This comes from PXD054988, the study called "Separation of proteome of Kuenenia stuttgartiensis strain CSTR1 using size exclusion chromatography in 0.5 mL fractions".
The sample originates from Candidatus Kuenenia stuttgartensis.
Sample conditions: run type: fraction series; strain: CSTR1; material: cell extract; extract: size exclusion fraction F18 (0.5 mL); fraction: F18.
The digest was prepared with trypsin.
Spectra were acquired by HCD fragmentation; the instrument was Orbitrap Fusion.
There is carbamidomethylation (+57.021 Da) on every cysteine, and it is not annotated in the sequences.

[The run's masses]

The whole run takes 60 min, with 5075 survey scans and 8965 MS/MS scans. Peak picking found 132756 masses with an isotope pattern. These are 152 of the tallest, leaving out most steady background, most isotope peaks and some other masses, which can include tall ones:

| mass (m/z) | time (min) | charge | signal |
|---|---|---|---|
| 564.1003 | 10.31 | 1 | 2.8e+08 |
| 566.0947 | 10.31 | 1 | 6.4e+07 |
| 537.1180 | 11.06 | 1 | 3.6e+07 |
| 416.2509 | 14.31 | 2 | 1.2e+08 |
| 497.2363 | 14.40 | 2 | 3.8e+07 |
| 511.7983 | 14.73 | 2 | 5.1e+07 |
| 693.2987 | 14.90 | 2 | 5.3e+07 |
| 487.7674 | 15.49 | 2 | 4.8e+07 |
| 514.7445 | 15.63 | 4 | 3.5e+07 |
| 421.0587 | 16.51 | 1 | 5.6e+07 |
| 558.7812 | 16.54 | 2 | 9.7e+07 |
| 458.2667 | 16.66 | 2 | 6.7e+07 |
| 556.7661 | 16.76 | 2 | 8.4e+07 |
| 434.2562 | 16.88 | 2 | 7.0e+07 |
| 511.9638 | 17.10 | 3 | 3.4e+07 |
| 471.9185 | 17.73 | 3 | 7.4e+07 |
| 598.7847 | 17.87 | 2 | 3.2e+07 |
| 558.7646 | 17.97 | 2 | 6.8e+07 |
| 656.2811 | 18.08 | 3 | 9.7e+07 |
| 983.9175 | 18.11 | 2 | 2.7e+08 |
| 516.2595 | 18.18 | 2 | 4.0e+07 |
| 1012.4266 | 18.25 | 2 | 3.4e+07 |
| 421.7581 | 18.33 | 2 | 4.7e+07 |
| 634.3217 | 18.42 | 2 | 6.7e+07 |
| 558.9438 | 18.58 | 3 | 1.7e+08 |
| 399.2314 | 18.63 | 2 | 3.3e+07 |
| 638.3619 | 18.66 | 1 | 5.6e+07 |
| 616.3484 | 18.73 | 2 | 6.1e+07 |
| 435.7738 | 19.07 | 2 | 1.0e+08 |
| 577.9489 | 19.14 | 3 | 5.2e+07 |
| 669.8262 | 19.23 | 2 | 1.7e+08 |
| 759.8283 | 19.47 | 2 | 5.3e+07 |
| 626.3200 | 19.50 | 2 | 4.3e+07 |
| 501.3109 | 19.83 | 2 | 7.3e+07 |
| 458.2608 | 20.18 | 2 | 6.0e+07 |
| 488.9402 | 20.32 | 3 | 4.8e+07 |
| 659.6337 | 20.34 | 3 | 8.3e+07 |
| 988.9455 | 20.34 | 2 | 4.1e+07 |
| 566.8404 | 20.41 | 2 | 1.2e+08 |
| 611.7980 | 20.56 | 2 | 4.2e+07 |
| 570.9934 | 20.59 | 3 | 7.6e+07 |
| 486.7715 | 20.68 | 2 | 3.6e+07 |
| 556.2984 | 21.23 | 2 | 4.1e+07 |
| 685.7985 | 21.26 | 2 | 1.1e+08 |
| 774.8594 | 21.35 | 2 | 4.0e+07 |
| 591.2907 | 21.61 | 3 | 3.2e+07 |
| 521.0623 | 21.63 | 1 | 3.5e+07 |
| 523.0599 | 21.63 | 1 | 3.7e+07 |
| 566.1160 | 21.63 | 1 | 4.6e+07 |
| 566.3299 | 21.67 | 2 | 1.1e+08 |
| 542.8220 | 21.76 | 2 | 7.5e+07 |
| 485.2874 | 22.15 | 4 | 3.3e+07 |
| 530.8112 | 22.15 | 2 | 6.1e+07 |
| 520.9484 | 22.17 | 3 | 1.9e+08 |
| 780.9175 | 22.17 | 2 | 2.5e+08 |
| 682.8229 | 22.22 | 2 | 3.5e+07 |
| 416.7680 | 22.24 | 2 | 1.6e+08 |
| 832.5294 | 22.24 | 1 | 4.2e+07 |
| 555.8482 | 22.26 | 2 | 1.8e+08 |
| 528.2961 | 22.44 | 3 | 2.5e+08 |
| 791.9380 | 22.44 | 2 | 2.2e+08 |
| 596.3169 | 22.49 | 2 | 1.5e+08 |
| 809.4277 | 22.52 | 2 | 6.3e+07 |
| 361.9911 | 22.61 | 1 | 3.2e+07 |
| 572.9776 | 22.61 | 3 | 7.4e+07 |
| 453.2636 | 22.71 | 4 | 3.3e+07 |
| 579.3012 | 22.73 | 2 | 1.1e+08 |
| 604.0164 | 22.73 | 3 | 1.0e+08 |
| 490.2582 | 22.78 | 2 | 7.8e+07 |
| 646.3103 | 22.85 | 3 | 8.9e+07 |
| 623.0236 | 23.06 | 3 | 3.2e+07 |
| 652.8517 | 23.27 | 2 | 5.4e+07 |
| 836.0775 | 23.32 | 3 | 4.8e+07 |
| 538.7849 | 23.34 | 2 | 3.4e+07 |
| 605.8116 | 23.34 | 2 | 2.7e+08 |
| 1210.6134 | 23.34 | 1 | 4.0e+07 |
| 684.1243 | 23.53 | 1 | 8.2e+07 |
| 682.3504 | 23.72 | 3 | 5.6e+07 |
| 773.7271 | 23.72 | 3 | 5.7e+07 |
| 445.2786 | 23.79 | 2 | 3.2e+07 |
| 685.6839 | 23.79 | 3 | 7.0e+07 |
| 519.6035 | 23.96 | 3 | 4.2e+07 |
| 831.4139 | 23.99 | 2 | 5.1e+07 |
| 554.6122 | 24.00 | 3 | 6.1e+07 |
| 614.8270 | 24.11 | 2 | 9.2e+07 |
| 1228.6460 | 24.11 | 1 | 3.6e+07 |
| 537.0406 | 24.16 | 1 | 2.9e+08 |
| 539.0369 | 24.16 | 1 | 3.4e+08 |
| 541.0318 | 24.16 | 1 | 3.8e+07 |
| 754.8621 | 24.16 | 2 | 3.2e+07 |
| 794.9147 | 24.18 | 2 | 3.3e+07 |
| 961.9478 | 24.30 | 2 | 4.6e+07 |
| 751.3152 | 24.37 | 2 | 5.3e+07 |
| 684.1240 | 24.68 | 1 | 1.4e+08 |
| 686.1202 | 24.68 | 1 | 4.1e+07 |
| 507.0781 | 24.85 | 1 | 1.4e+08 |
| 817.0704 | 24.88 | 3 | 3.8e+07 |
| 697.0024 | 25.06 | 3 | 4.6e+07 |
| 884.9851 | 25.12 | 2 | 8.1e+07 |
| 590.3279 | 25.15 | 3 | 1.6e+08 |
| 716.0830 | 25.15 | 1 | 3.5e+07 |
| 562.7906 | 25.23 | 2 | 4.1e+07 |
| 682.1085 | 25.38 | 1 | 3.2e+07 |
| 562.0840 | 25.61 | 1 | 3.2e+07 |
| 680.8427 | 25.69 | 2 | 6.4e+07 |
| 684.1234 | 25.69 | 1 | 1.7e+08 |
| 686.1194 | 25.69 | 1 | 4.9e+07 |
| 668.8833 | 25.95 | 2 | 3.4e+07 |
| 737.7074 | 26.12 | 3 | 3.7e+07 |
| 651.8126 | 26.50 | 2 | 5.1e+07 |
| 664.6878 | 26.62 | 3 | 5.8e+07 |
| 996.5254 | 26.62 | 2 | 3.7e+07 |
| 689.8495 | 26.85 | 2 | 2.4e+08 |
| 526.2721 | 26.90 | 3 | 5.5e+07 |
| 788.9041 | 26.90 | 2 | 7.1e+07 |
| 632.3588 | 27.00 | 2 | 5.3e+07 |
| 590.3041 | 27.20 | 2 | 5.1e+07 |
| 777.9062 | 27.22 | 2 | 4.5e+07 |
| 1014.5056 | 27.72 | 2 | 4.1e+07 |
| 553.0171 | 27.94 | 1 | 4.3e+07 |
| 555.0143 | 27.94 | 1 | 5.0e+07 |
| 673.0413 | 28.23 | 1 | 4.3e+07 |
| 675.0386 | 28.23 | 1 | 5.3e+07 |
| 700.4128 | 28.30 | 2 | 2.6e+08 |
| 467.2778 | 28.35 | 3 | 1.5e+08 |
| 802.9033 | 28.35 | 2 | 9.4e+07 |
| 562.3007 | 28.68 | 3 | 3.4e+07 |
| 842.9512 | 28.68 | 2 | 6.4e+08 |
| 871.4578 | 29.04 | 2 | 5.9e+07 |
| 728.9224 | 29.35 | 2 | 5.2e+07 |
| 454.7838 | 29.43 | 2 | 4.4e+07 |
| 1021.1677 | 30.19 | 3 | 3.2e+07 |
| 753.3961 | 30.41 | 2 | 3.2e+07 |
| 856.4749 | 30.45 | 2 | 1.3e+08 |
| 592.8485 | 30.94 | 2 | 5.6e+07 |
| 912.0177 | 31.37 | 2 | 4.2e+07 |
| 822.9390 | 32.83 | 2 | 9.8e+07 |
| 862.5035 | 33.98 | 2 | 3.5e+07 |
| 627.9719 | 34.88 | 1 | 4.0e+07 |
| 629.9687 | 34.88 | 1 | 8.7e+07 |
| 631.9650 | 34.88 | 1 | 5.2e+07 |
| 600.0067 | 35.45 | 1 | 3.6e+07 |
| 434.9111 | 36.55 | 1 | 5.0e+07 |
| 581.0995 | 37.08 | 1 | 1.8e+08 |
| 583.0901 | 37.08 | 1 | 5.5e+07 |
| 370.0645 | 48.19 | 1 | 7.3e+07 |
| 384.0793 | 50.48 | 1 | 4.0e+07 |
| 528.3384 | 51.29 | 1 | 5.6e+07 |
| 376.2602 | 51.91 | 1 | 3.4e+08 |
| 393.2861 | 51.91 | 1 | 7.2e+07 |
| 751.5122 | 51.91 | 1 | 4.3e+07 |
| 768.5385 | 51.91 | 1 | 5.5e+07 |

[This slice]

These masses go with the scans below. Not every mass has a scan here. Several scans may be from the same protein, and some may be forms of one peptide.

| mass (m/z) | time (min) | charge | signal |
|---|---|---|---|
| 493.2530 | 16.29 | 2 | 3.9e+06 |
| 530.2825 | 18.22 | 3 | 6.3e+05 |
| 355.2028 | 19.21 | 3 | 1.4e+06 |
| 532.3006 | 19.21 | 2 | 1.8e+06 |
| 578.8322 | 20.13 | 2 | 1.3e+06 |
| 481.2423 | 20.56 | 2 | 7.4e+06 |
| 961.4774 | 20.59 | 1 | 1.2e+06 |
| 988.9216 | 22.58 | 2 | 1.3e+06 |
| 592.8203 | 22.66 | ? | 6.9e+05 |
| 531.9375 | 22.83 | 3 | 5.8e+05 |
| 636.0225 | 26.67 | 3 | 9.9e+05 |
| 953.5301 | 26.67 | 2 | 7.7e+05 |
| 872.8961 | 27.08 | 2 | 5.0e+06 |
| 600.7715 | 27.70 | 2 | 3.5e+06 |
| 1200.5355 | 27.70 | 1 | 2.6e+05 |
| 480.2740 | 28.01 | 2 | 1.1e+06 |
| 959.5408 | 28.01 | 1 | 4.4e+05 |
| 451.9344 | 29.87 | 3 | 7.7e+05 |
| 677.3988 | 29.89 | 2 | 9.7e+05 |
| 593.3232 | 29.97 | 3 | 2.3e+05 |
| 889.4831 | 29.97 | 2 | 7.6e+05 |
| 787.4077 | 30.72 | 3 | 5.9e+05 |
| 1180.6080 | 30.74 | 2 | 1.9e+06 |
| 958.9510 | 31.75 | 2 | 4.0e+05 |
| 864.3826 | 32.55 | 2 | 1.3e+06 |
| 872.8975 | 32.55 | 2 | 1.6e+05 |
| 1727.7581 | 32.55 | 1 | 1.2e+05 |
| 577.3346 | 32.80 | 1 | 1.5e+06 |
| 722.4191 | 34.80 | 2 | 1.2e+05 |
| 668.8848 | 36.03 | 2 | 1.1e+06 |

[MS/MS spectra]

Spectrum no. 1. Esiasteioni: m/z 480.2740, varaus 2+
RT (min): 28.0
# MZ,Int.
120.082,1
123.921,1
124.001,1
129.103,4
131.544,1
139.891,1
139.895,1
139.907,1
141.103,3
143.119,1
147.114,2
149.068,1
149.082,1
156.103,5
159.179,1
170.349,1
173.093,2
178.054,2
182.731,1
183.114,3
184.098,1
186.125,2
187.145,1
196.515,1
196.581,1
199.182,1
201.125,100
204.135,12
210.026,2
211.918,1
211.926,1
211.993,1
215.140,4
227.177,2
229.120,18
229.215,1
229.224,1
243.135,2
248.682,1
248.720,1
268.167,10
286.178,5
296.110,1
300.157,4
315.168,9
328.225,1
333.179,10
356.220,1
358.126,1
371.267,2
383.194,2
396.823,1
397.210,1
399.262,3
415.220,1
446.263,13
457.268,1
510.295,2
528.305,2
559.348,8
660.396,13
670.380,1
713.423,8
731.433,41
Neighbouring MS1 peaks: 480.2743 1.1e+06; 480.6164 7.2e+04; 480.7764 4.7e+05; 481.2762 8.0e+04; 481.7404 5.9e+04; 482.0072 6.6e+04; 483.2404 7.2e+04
Shortlist: {"DIATLLEGK": "almost certain, 99%"}
Peak assignments: 129.103 y1-H2O; 147.114 y1; 173.093 internal-AT; 186.125 y2-H2O; 187.145 internal-TL-CO; 199.182 internal-LL-CO; 201.125 a2; 204.135 y2; 215.140 internal-TL; 227.177 internal-LL; 229.120 b2; 243.135 internal-LE; 268.167 internal-IAT-H2O; 286.178 internal-IAT; 300.157 b3; 315.168 y3-H2O; 328.225 internal-TLL; 333.179 y3; 356.220 internal-LLE; 383.194 b4-H2O; 399.262 internal-IATL; 446.263 y4; 457.268 internal-TLLE; 559.348 y5; 660.396 y6; 713.423 y7-H2O; 731.433 y7

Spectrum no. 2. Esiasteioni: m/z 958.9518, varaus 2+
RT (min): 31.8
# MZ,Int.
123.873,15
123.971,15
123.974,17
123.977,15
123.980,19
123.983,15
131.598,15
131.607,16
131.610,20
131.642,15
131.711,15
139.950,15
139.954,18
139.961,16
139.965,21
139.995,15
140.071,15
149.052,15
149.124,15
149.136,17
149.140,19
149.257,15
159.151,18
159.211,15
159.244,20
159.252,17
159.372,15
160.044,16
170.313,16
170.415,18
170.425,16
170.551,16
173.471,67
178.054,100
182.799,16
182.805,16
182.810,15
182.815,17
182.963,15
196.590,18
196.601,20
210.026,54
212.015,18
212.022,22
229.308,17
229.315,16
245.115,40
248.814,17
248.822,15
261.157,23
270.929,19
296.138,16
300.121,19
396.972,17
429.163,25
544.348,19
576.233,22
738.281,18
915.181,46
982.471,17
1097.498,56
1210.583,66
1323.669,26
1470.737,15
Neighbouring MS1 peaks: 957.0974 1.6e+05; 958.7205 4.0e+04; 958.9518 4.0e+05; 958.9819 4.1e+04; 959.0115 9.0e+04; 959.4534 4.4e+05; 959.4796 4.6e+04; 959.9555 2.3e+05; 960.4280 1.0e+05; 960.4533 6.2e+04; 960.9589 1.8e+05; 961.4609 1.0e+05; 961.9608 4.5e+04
Shortlist: {"ESTEFIIDCYDALVNK": "highly likely, 90%"}
Peak assignments: 261.157 y2; 300.121 b3-H2O; 429.163 b4-H2O; 544.348 y5; 576.233 b5-H2O; 982.471 y8; 1097.498 y9; 1210.583 y10; 1323.669 y11; 1470.737 y12

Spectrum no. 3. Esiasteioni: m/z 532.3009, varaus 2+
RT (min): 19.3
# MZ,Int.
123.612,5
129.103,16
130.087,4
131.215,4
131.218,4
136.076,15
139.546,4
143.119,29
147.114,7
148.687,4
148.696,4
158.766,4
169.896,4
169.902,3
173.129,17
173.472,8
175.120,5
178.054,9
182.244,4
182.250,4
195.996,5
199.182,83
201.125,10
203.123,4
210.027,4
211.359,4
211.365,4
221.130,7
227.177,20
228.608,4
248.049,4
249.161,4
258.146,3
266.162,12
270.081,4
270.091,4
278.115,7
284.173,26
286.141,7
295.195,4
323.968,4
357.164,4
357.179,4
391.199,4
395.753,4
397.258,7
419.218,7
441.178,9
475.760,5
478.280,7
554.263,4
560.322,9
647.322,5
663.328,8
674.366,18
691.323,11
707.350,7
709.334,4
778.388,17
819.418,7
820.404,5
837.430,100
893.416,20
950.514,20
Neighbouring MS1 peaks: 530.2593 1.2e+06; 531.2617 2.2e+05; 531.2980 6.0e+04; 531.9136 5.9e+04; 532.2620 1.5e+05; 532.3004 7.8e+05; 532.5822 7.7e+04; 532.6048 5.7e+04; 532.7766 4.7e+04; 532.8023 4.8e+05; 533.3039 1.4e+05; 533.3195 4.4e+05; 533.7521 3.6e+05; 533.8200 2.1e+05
Shortlist: {"IIYNYLHK": "almost certain, 99%"}
Peak assignments: 129.103 y1-H2O; 130.087 y1-NH3; 136.076 Imm-Y; 147.114 y1; 199.182 a2; 227.177 b2; 266.162 y2-H2O; 278.115 internal-YN; 284.173 y2; 391.199 internal-IYN; 397.258 y3; 419.218 y6++; 441.178 internal-YNY; 475.760 y7++; 554.263 internal-IYNY; 560.322 y4; 674.366 y5; 820.404 y6-NH3; 837.430 y6; 950.514 y7

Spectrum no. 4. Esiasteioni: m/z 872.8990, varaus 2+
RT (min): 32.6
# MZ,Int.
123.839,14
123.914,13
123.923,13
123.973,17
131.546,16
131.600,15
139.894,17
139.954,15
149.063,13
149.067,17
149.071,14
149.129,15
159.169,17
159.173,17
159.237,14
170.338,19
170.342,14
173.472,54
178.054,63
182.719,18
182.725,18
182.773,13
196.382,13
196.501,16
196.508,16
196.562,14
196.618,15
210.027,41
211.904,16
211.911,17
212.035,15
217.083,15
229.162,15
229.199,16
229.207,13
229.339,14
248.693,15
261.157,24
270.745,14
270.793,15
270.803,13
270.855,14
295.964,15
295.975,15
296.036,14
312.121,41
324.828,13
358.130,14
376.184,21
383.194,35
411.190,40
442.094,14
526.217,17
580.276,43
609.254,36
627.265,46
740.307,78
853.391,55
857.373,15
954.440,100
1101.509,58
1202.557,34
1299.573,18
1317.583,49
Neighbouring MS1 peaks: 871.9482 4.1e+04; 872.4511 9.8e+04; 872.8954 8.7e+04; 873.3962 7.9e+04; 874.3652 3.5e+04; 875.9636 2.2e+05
Shortlist: {"QAEVDTFTLCGFDGGK": "almost certain, 99%"}
Peak assignments: 217.083 internal-DT; 261.157 y3; 312.121 b3-NH3; 376.184 y4; 411.190 b4-NH3; 526.217 b5-NH3; 580.276 y6; 627.265 b6-NH3; 740.307 y7; 853.391 y8; 954.440 y9; 1101.509 y10; 1202.557 y11; 1299.573 y12-H2O; 1317.583 y12

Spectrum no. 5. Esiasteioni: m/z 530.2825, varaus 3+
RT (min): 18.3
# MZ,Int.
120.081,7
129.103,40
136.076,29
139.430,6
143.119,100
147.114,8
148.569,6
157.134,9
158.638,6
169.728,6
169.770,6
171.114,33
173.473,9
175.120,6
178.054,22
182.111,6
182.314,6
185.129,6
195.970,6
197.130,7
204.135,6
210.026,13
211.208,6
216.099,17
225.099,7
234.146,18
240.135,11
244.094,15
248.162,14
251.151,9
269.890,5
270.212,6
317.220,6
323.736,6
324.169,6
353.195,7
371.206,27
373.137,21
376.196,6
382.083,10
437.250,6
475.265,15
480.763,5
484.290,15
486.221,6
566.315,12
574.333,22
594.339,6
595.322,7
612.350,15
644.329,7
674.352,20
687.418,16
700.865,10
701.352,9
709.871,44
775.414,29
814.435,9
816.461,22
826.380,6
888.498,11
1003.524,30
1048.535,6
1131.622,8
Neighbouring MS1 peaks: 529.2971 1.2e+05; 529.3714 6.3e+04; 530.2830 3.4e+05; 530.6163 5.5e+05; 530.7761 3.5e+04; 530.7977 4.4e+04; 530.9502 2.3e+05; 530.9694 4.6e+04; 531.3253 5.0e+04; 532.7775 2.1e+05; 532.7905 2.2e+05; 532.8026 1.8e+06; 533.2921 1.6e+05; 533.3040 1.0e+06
Shortlist: {"GLASEKDIYQIHSK": "almost certain, 99%"}
Peak assignments: 129.103 y1-H2O; 136.076 Imm-Y; 143.119 a2; 147.114 y1; 157.134 internal-LA-CO; 171.114 b2; 185.129 internal-LA; 225.099 internal-HS; 234.146 y2; 251.151 internal-IH; 353.195 y3-H2O; 371.206 y3; 484.290 y4; 566.315 y9++; 594.339 y5-H2O; 595.322 y5-NH3; 612.350 y5; 674.352 y11++; 700.865 y12-H2O++; 701.352 b7; 709.871 y12++; 775.414 y6; 814.435 b8; 888.498 y7; 1003.524 y8; 1131.622 y9

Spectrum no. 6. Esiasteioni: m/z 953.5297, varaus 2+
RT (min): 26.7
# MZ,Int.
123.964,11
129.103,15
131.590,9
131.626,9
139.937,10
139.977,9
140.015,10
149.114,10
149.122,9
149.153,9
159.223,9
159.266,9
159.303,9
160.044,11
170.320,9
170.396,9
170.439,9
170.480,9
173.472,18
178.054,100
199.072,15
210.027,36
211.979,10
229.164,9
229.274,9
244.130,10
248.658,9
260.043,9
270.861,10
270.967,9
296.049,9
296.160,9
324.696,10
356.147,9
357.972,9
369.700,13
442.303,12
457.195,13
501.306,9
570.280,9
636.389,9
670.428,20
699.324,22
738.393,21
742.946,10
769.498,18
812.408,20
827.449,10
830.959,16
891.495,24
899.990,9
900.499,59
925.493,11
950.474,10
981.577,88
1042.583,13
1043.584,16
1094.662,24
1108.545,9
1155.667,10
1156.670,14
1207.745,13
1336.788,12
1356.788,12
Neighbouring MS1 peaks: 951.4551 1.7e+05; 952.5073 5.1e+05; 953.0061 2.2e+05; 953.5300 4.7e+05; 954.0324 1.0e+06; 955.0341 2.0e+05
Shortlist: {"TPEELELLPDVPNAIKK": "highly likely, 90%"}
Peak assignments: 129.103 y1-H2O; 356.147 internal-PEE; 442.303 y4-NH3; 457.195 b4; 570.280 b5; 670.428 y6; 699.324 b6; 769.498 y7; 812.408 b7; 925.493 b8; 981.577 y9; 1094.662 y10; 1207.745 y11; 1336.788 y12

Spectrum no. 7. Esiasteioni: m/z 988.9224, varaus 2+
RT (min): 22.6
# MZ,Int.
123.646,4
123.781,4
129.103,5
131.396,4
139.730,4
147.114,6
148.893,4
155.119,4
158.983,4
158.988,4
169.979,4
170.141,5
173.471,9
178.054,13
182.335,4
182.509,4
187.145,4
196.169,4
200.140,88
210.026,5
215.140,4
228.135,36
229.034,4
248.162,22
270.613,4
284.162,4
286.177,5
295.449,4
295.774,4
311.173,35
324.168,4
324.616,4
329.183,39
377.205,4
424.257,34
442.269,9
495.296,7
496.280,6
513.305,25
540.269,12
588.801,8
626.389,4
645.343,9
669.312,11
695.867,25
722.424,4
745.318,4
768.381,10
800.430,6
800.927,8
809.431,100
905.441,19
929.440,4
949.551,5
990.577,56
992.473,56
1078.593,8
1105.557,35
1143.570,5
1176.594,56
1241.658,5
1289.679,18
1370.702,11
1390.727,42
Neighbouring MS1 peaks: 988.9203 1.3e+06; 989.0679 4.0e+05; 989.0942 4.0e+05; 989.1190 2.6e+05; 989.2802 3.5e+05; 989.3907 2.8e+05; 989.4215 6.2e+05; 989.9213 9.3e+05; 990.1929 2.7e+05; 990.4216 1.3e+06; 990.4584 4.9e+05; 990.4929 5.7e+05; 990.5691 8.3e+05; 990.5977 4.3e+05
Shortlist: unassigned

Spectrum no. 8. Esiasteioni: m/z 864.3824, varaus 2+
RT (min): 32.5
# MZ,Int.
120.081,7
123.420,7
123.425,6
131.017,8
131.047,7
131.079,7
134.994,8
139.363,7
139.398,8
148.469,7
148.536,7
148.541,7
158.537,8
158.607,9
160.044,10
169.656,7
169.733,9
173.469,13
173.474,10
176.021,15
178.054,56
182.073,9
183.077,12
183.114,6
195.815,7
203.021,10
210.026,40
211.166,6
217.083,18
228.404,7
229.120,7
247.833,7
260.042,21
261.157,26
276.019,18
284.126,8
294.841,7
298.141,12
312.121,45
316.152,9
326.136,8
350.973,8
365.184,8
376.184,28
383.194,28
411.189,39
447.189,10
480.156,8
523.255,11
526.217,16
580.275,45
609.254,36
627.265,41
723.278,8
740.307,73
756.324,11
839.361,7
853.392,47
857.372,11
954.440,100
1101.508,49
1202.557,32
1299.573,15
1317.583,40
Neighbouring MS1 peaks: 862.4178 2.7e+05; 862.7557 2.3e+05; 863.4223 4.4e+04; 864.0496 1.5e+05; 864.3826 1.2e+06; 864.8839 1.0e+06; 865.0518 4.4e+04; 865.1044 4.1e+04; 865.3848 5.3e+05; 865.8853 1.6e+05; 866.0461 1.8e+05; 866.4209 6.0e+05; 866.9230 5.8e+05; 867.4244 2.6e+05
Compared with scan 4, this peptide measures about 17.03 Da lighter. Recurring here: that scan's y4, y6, y7, y8, y9, y10, y11 and y12.
Shortlist: {"[Gln->pyro-Glu]-QAEVDTFTLCGFDGGK": "almost certain, 99%"}
Peak assignments: 120.081 Imm-F; 183.077 b2; 217.083 internal-DT; 229.120 internal-EV; 261.157 y3; 284.126 a3; 298.141 internal-VDT-H2O; 312.121 b3; 316.152 internal-VDT; 376.184 y4; 383.194 a4; 411.189 b4; 480.156 internal-CGFD; 523.255 y5; 526.217 b5; 580.275 y6; 609.254 b6-H2O; 627.265 b6; 723.278 y7-NH3; 740.307 y7; 756.324 b7-H2O; 853.392 y8; 857.372 b8-H2O; 954.440 y9; 1101.508 y10; 1202.557 y11; 1299.573 y12-H2O; 1317.583 y12

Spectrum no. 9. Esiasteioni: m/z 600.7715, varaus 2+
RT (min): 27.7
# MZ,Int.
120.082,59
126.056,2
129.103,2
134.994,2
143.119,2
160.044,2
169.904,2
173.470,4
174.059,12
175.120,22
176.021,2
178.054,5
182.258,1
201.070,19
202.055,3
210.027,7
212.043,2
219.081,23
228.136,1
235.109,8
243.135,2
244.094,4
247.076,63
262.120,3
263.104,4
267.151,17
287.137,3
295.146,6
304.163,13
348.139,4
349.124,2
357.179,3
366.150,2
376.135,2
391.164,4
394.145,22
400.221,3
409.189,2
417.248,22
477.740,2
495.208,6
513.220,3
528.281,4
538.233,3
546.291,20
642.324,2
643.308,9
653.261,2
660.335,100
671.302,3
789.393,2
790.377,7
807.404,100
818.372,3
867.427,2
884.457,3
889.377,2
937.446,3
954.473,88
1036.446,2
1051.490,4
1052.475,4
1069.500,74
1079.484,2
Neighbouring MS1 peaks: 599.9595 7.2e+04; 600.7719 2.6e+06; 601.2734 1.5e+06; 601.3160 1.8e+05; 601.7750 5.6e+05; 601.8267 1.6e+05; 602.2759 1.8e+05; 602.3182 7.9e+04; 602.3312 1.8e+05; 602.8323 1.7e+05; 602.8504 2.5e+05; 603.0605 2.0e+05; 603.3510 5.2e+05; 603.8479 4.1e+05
Shortlist: {"MDFFNEIER": "almost certain, 99%"}
Peak assignments: 120.082 Imm-F; 175.120 y1; 219.081 a2; 235.109 internal-DF-CO; 243.135 internal-EI; 244.094 internal-NE; 247.076 b2; 262.120 internal-FN; 263.104 internal-DF; 267.151 internal-FF-CO; 287.137 y2-NH3; 295.146 internal-FF; 304.163 y2; 357.179 internal-NEI; 366.150 a3; 376.135 b3-H2O; 391.164 internal-FNE; 394.145 b3; 400.221 y3-NH3; 409.189 internal-FFN; 417.248 y3; 477.740 y7++; 528.281 y4-H2O; 538.233 internal-FFNE; 546.291 y4; 642.324 y5-H2O; 643.308 y5-NH3; 660.335 y5; 789.393 y6-H2O; 790.377 y6-NH3; 807.404 y6; 937.446 y7-NH3; 954.473 y7; 1051.490 y8-H2O; 1052.475 y8-NH3; 1069.500 y8

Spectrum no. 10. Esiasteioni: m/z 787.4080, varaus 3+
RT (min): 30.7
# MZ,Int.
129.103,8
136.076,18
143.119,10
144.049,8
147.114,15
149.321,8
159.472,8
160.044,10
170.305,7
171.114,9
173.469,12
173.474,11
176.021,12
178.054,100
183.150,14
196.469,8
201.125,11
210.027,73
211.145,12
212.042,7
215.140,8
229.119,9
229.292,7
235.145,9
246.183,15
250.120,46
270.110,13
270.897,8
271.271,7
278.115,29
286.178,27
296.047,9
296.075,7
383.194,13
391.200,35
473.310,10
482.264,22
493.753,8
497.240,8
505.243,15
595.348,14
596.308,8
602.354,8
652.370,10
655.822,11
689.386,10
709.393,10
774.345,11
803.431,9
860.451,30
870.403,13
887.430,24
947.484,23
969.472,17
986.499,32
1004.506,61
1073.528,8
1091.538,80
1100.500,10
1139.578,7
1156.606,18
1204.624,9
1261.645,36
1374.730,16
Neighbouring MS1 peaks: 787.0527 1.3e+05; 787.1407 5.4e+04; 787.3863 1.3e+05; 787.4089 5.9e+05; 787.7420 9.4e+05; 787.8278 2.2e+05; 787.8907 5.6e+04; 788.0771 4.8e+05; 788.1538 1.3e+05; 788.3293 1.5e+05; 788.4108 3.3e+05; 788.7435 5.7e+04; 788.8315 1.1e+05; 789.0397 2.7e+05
Shortlist: {"NYLNPGDLVIGISGSGNSENIVK": "almost certain, 99%"}
Peak assignments: 129.103 y1-H2O; 136.076 Imm-Y; 143.119 internal-IG-CO; 147.114 y1; 171.114 internal-IG; 201.125 internal-IS; 229.119 internal-DL; 246.183 y2; 250.120 a2; 270.110 internal-PGD; 278.115 b2; 383.194 internal-PGDL; 391.200 b3; 473.310 y4; 482.264 internal-PGDLV; 493.753 y10-H2O++; 505.243 b4; 595.348 internal-PGDLVI; 602.354 y5; 689.386 y6; 774.345 b7; 803.431 y7; 860.451 y8; 870.403 b8-NH3; 887.430 b8; 947.484 y9; 969.472 b9-NH3; 986.499 b9; 1004.506 y10; 1073.528 y11-H2O; 1091.538 y11; 1139.578 b11-NH3; 1156.606 b11; 1204.624 y12; 1261.645 y13; 1374.730 y14

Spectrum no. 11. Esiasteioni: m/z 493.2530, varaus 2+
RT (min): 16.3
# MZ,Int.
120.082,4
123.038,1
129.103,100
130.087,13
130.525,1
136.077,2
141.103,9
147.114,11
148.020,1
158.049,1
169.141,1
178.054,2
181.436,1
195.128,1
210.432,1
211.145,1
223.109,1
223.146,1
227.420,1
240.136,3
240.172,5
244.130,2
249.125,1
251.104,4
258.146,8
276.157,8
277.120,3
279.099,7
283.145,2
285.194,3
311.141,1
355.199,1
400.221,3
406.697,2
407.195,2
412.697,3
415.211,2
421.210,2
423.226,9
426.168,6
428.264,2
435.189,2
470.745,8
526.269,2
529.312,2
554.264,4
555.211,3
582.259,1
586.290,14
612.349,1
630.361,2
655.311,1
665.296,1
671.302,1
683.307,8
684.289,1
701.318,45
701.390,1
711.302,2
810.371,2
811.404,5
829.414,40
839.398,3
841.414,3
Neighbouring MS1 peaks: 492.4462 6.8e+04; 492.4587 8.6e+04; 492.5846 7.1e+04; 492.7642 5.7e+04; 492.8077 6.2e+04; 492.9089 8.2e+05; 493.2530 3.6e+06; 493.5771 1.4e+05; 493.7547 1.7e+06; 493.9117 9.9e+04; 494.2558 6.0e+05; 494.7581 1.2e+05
Shortlist: no confident match

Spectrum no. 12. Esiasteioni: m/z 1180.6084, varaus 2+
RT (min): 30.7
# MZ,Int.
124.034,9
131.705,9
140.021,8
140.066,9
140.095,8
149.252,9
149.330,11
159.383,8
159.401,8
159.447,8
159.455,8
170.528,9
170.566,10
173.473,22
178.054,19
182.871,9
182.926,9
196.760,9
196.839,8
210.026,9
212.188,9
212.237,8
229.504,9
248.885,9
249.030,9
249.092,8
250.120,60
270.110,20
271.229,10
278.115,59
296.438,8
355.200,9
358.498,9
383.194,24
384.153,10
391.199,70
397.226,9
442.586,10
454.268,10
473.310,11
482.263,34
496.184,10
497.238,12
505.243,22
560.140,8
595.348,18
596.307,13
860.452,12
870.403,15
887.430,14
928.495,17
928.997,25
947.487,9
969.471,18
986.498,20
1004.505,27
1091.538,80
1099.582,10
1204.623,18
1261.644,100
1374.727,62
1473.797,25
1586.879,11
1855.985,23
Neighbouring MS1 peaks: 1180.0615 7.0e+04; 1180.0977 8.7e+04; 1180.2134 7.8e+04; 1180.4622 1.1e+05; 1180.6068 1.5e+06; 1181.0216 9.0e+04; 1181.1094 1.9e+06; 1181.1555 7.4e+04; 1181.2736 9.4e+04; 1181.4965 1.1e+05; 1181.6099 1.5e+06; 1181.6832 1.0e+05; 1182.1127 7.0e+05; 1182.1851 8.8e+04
The same neutral mass as scan 10, at another charge and at about the same time. Shared peaks include that scan's y4, y8, y9, y10, y11, y12, y13 and y14.
Shortlist: {"NYLNPGDLVIGISGSGNSENIVK": "almost certain, 99%"}
Peak assignments: 250.120 a2; 270.110 internal-PGD; 278.115 b2; 383.194 internal-PGDL; 384.153 internal-NPGD; 391.199 b3; 473.310 y4; 482.263 internal-PGDLV; 505.243 b4; 595.348 internal-PGDLVI; 860.452 y8; 870.403 b8-NH3; 887.430 b8; 928.495 y19++; 928.997 y19++ M+1; 947.487 y9; 969.471 b9-NH3; 986.498 b9; 1004.505 y10; 1091.538 y11; 1099.582 b10; 1204.623 y12; 1261.644 y13; 1374.727 y14; 1473.797 y15; 1586.879 y16; 1855.985 y19

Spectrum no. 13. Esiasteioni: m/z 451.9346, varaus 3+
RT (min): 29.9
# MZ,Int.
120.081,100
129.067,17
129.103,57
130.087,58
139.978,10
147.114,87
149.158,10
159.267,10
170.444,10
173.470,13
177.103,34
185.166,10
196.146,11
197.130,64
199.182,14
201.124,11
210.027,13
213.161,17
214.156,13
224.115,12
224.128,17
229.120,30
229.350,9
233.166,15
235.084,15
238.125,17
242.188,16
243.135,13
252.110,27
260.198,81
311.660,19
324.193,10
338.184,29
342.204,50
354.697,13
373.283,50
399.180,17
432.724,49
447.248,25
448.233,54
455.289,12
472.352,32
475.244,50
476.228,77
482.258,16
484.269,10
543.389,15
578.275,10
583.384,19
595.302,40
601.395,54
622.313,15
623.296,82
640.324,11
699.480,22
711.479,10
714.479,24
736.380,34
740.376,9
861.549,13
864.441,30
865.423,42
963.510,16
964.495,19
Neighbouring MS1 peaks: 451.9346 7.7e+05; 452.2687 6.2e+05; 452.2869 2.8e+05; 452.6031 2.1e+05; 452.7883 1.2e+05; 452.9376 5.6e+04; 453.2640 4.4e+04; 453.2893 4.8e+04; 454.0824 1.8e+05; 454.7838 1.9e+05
Shortlist: {"QINHFIEVLLK": "almost certain, 99%"}
Peak assignments: 120.081 Imm-F; 129.103 y1-H2O; 130.087 y1-NH3; 147.114 y1; 185.166 internal-VL-CO; 201.124 internal-EV-CO; 213.161 internal-VL; 214.156 a2; 224.115 internal-NH-CO; 229.120 internal-EV; 238.125 b4-H2O++; 242.188 y2-H2O; 243.135 internal-IE; 252.110 internal-NH; 260.198 y2; 311.660 b5-H2O++; 324.193 internal-IEV-H2O; 338.184 b3-H2O; 342.204 internal-IEV; 373.283 y3; 399.180 internal-NHF; 432.724 b7-H2O++; 455.289 internal-IEVL; 472.352 y4; 475.244 b4-H2O; 476.228 b4-NH3; 482.258 b8-H2O++; 583.384 y5-H2O; 601.395 y5; 622.313 b5-H2O; 623.296 b5-NH3; 640.324 b5; 714.479 y6; 736.380 b6-NH3; 861.549 y7; 864.441 b7-H2O; 865.423 b7-NH3; 963.510 b8-H2O; 964.495 b8-NH3

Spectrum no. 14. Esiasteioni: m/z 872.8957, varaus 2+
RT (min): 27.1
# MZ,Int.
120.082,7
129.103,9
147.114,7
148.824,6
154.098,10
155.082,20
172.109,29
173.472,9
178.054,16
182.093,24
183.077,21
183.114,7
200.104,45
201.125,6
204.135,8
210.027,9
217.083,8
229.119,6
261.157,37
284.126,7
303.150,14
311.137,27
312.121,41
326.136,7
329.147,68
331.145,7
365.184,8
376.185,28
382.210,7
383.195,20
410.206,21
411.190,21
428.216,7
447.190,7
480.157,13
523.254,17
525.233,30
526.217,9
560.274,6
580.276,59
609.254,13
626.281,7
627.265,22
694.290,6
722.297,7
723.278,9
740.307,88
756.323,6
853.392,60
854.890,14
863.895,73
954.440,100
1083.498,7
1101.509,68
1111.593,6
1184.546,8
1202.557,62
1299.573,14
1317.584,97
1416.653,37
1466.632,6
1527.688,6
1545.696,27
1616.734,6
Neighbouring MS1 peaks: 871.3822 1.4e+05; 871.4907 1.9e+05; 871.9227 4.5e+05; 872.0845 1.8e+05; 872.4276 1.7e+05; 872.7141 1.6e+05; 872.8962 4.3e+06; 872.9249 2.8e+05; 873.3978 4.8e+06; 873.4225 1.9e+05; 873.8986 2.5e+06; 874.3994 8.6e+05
The same precursor as scan 4, but 6 min earlier. Recurring here: scan 4's y4, y6, y7, y8, y9, y10, y11 and y12.
Shortlist: {"QAEVDTFTLCGFDGGK": "almost certain, 99%"}
Peak assignments: 120.082 Imm-F; 129.103 y1-H2O; 147.114 y1; 172.109 a2; 182.093 b2-H2O; 183.077 b2-NH3; 200.104 b2; 201.125 internal-EV-CO; 204.135 y2; 217.083 internal-DT; 229.119 internal-EV; 261.157 y3; 311.137 b3-H2O; 312.121 b3-NH3; 329.147 b3; 331.145 internal-LCG; 376.185 y4; 410.206 b4-H2O; 411.190 b4-NH3; 428.216 b4; 480.157 internal-CGFD; 523.254 y5; 525.233 b5-H2O; 526.217 b5-NH3; 580.276 y6; 626.281 b6-H2O; 627.265 b6-NH3; 722.297 y7-H2O; 723.278 y7-NH3; 740.307 y7; 853.392 y8; 863.895 parent-H2O++; 954.440 y9; 1083.498 y10-H2O; 1101.509 y10; 1184.546 y11-H2O; 1202.557 y11; 1299.573 y12-H2O; 1317.584 y12; 1416.653 y13; 1466.632 b13-H2O; 1527.688 y14-H2O; 1545.696 y14; 1616.734 y15

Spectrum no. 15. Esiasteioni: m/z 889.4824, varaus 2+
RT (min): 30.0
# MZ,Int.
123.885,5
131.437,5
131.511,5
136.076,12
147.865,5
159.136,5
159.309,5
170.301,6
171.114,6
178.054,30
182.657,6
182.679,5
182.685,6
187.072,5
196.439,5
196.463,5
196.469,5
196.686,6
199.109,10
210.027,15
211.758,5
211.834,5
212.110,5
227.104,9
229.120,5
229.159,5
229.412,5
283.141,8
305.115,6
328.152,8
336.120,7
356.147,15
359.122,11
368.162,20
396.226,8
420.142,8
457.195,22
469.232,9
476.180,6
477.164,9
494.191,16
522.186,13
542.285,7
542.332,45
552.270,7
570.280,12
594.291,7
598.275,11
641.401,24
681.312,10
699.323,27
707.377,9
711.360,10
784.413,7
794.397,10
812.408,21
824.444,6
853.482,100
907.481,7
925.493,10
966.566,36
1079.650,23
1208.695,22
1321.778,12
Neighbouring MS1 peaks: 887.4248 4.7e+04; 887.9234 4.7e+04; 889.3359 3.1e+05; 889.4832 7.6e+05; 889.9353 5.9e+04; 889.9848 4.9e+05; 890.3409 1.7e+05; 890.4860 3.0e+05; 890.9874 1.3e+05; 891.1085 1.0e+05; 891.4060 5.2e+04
Compared with scan 6, this peptide measures about 128.09 Da lighter. The peaks in common include that scan's b4, b5, b6, b7 and b8. Moved by the same mass: that scan's y6 to 542.332 (y5 here), y7 to 641.401 (y6 here), y9 to 853.482 (y8 here), y10 to 966.566 (y9 here), y11 to 1079.650 (y10 here).
Shortlist: {"TPEELELLPDVPNAIK": "almost certain, 99%"}
Peak assignments: 171.114 a2; 199.109 b2; 227.104 internal-PE; 283.141 internal-PNA; 328.152 b3; 356.147 internal-PEE; 396.226 internal-PNAI; 457.195 b4; 469.232 internal-PEEL; 542.285 a5; 542.332 y5; 552.270 b5-H2O; 570.280 b5; 594.291 internal-PDVPNA; 598.275 internal-PEELE; 641.401 y6; 681.312 b6-H2O; 699.323 b6; 711.360 internal-PEELEL; 784.413 a7; 794.397 b7-H2O; 812.408 b7; 853.482 y8; 907.481 b8-H2O; 925.493 b8; 966.566 y9; 1079.650 y10; 1208.695 y11; 1321.778 y12

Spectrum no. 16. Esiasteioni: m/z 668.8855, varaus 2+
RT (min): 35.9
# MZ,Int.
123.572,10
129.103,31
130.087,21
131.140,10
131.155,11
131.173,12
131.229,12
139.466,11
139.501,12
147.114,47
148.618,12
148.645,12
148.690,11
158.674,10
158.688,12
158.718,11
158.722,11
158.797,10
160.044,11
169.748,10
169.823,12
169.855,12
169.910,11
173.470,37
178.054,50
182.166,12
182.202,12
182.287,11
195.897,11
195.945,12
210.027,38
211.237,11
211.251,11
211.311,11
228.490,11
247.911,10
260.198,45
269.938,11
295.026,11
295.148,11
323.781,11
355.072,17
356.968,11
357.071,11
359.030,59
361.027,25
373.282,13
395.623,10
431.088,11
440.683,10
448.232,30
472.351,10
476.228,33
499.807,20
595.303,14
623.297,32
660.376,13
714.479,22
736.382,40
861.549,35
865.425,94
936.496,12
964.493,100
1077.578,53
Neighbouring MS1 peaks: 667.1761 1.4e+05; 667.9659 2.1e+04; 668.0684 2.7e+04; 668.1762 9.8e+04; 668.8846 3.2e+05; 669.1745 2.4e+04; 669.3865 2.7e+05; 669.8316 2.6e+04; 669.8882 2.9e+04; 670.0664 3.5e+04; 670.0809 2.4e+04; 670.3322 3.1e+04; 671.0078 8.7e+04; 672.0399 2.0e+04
Relative to scan 13, the neutral mass is about 17.03 Da lighter. Recurring here: scan 13's y1, y2, y3, y4, y6 and y7. Shifted by that mass: that scan's b5 to 623.297.
Shortlist: {"[Gln->pyro-Glu]-QINHFIEVLLK": "almost certain, 99%"}
Peak assignments: 129.103 y1-H2O; 130.087 y1-NH3; 147.114 y1; 260.198 y2; 373.282 y3; 448.232 a4; 472.351 y4; 476.228 b4; 499.807 y8++; 595.303 a5; 623.297 b5; 660.376 parent-NH3++; 714.479 y6; 736.382 b6; 861.549 y7; 865.425 b7; 936.496 a8; 964.493 b8; 1077.578 b9

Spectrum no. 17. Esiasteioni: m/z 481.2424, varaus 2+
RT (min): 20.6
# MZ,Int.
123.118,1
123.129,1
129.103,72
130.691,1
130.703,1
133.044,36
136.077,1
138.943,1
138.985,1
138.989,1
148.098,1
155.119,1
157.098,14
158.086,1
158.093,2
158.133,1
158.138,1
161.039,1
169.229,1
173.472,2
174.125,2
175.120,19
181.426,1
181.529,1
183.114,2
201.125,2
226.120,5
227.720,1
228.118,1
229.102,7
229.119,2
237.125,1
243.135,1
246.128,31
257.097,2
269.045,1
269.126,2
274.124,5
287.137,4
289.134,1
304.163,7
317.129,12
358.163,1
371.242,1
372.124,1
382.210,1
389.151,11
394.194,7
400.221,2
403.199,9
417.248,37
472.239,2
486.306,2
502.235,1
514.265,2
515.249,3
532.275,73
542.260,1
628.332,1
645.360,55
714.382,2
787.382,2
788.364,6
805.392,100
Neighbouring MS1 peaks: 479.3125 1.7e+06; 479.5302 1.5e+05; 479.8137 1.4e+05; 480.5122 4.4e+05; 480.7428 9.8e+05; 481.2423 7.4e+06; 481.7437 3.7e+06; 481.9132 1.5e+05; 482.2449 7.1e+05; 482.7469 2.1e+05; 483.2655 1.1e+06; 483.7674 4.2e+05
Shortlist: {"GVCLDLER": "almost certain, 99%"}
Peak assignments: 129.103 a2; 133.044 Imm-C(cam); 157.098 b2; 158.093 y1-NH3; 175.120 y1; 201.125 internal-LD-CO; 229.119 internal-LD; 243.135 internal-LE; 246.128 internal-CL-CO; 274.124 internal-CL; 287.137 y2-NH3; 289.134 a3; 304.163 y2; 317.129 b3; 358.163 internal-DLE; 389.151 internal-CLD; 394.194 y6-H2O++; 400.221 y3-NH3; 403.199 y6++; 417.248 y3; 472.239 parent-H2O++; 502.235 internal-CLDL; 514.265 y4-H2O; 515.249 y4-NH3; 532.275 y4; 628.332 y5-NH3; 645.360 y5; 787.382 y6-H2O; 788.364 y6-NH3; 805.392 y6

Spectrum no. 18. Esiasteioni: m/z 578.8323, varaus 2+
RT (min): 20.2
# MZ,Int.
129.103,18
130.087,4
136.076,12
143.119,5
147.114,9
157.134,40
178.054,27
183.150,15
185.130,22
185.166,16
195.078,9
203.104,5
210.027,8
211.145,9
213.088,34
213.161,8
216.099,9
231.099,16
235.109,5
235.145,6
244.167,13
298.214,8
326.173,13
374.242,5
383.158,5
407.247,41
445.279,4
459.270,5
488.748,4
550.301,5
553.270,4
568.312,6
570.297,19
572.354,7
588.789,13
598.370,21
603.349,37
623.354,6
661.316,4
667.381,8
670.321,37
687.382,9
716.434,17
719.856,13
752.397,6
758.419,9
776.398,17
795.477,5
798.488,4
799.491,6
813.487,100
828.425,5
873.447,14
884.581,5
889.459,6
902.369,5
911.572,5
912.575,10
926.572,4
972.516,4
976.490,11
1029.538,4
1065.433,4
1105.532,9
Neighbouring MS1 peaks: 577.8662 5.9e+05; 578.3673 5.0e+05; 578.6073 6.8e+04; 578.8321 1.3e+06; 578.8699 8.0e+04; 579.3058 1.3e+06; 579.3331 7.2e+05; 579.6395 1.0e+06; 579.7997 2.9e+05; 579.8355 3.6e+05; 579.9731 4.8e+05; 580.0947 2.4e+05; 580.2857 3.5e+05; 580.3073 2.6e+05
Shortlist: {"ETIPLGTAGAVK": "almost certain, 99%"}
Peak assignments: 129.103 y1-H2O; 130.087 y1-NH3; 147.114 y1; 203.104 a2; 213.088 b2-H2O; 231.099 b2; 326.173 b3-H2O; 374.242 y4; 407.247 y9++; 445.279 y5; 603.349 y7; 716.434 y8; 795.477 y9-H2O; 813.487 y9; 926.572 y10

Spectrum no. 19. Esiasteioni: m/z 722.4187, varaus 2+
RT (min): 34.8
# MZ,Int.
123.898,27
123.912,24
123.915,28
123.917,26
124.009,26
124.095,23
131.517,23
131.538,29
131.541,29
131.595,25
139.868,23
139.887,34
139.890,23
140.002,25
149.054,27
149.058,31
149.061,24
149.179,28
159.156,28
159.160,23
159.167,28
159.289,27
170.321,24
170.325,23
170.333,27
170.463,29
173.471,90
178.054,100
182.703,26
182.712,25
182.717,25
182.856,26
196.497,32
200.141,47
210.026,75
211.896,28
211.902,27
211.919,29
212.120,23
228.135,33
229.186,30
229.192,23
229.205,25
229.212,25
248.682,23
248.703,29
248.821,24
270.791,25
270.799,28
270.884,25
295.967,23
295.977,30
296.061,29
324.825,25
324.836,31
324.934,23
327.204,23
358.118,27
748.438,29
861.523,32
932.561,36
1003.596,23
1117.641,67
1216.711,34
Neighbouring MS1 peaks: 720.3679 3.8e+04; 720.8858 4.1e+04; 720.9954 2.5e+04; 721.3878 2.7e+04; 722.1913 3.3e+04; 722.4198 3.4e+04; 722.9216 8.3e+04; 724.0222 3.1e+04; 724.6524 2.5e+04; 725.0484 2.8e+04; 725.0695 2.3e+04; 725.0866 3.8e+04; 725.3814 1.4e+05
Shortlist: {"NLVNAALYILSPR": "almost certain, 99%"}
Peak assignments: 200.141 a2; 228.135 b2; 327.204 b3; 748.438 y6; 861.523 y7; 932.561 y8; 1003.596 y9; 1117.641 y10; 1216.711 y11

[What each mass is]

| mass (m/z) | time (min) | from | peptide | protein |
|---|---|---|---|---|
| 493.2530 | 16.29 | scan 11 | unknown | - |
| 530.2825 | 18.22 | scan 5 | GLASEKDIYQIHSK | Putative mannose-1-phosphate guanylyltransferase (Q1Q6W7) |
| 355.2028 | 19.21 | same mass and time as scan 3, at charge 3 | IIYNYLHK | gmhA |
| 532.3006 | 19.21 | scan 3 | IIYNYLHK | gmhA |
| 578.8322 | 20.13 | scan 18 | ETIPLGTAGAVK | Putative mannose-1-phosphate guanylyltransferase (Q1Q6W7) |
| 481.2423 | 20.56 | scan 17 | GVCLDLER | gmhA |
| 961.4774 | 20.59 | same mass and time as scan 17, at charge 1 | GVCLDLER | gmhA |
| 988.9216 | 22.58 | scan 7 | unknown | - |
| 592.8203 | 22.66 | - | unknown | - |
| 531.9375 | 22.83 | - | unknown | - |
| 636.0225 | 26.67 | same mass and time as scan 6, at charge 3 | TPEELELLPDVPNAIKK | Putative mannose-1-phosphate guanylyltransferase (Q1Q6W7) |
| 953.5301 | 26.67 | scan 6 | TPEELELLPDVPNAIKK | Putative mannose-1-phosphate guanylyltransferase (Q1Q6W7) |
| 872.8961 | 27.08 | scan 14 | QAEVDTFTLCGFDGGK | gmhA |
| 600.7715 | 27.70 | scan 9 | MDFFNEIER | gmhA |
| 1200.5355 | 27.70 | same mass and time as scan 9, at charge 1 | MDFFNEIER | gmhA |
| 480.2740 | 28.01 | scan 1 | DIATLLEGK | Putative mannose-1-phosphate guanylyltransferase (Q1Q6W7) |
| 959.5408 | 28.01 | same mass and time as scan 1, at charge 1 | DIATLLEGK | Putative mannose-1-phosphate guanylyltransferase (Q1Q6W7) |
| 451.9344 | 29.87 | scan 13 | QINHFIEVLLK | gmhA |
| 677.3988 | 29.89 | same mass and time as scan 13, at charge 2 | QINHFIEVLLK | gmhA |
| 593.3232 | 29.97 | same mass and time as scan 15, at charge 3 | TPEELELLPDVPNAIK | Putative mannose-1-phosphate guanylyltransferase (Q1Q6W7) |
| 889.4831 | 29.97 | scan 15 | TPEELELLPDVPNAIK | Putative mannose-1-phosphate guanylyltransferase (Q1Q6W7) |
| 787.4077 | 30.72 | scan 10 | NYLNPGDLVIGISGSGNSENIVK | gmhA |
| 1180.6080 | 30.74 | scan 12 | NYLNPGDLVIGISGSGNSENIVK | gmhA |
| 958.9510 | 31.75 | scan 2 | ESTEFIIDCYDALVNK | Putative mannose-1-phosphate guanylyltransferase (Q1Q6W7) |
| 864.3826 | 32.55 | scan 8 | [Gln->pyro-Glu]-QAEVDTFTLCGFDGGK | gmhA |
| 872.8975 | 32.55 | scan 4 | QAEVDTFTLCGFDGGK | gmhA |
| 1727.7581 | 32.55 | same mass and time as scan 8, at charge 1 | [Gln->pyro-Glu]-QAEVDTFTLCGFDGGK | gmhA |
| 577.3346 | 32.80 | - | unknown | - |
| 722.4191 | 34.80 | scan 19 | NLVNAALYILSPR | Putative mannose-1-phosphate guanylyltransferase (Q1Q6W7) |
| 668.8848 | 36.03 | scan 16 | [Gln->pyro-Glu]-QINHFIEVLLK | gmhA |

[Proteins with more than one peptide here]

- Scans 1, 2, 5, 6, 15, 18 and 19: 7 peptides of Putative mannose-1-phosphate guanylyltransferase (KsCSTR_34960, Q1Q6W7, Kuenenia stuttgartiensis). These scans cover residues 79-90, 167-179, 266-282, 302-315, 423-438 and 517-525 of its 632 residues.
- Scans 3, 4, 8, 9, 10, 12, 13, 14, 16 and 17: 6 peptides of Similar to phosphoheptose isomerase (gmhA, Q1Q6W1, Kuenenia stuttgartiensis). These scans cover residues 3-11, 27-37, 67-74, 107-129, 136-151 and 185-192 of its 192 residues.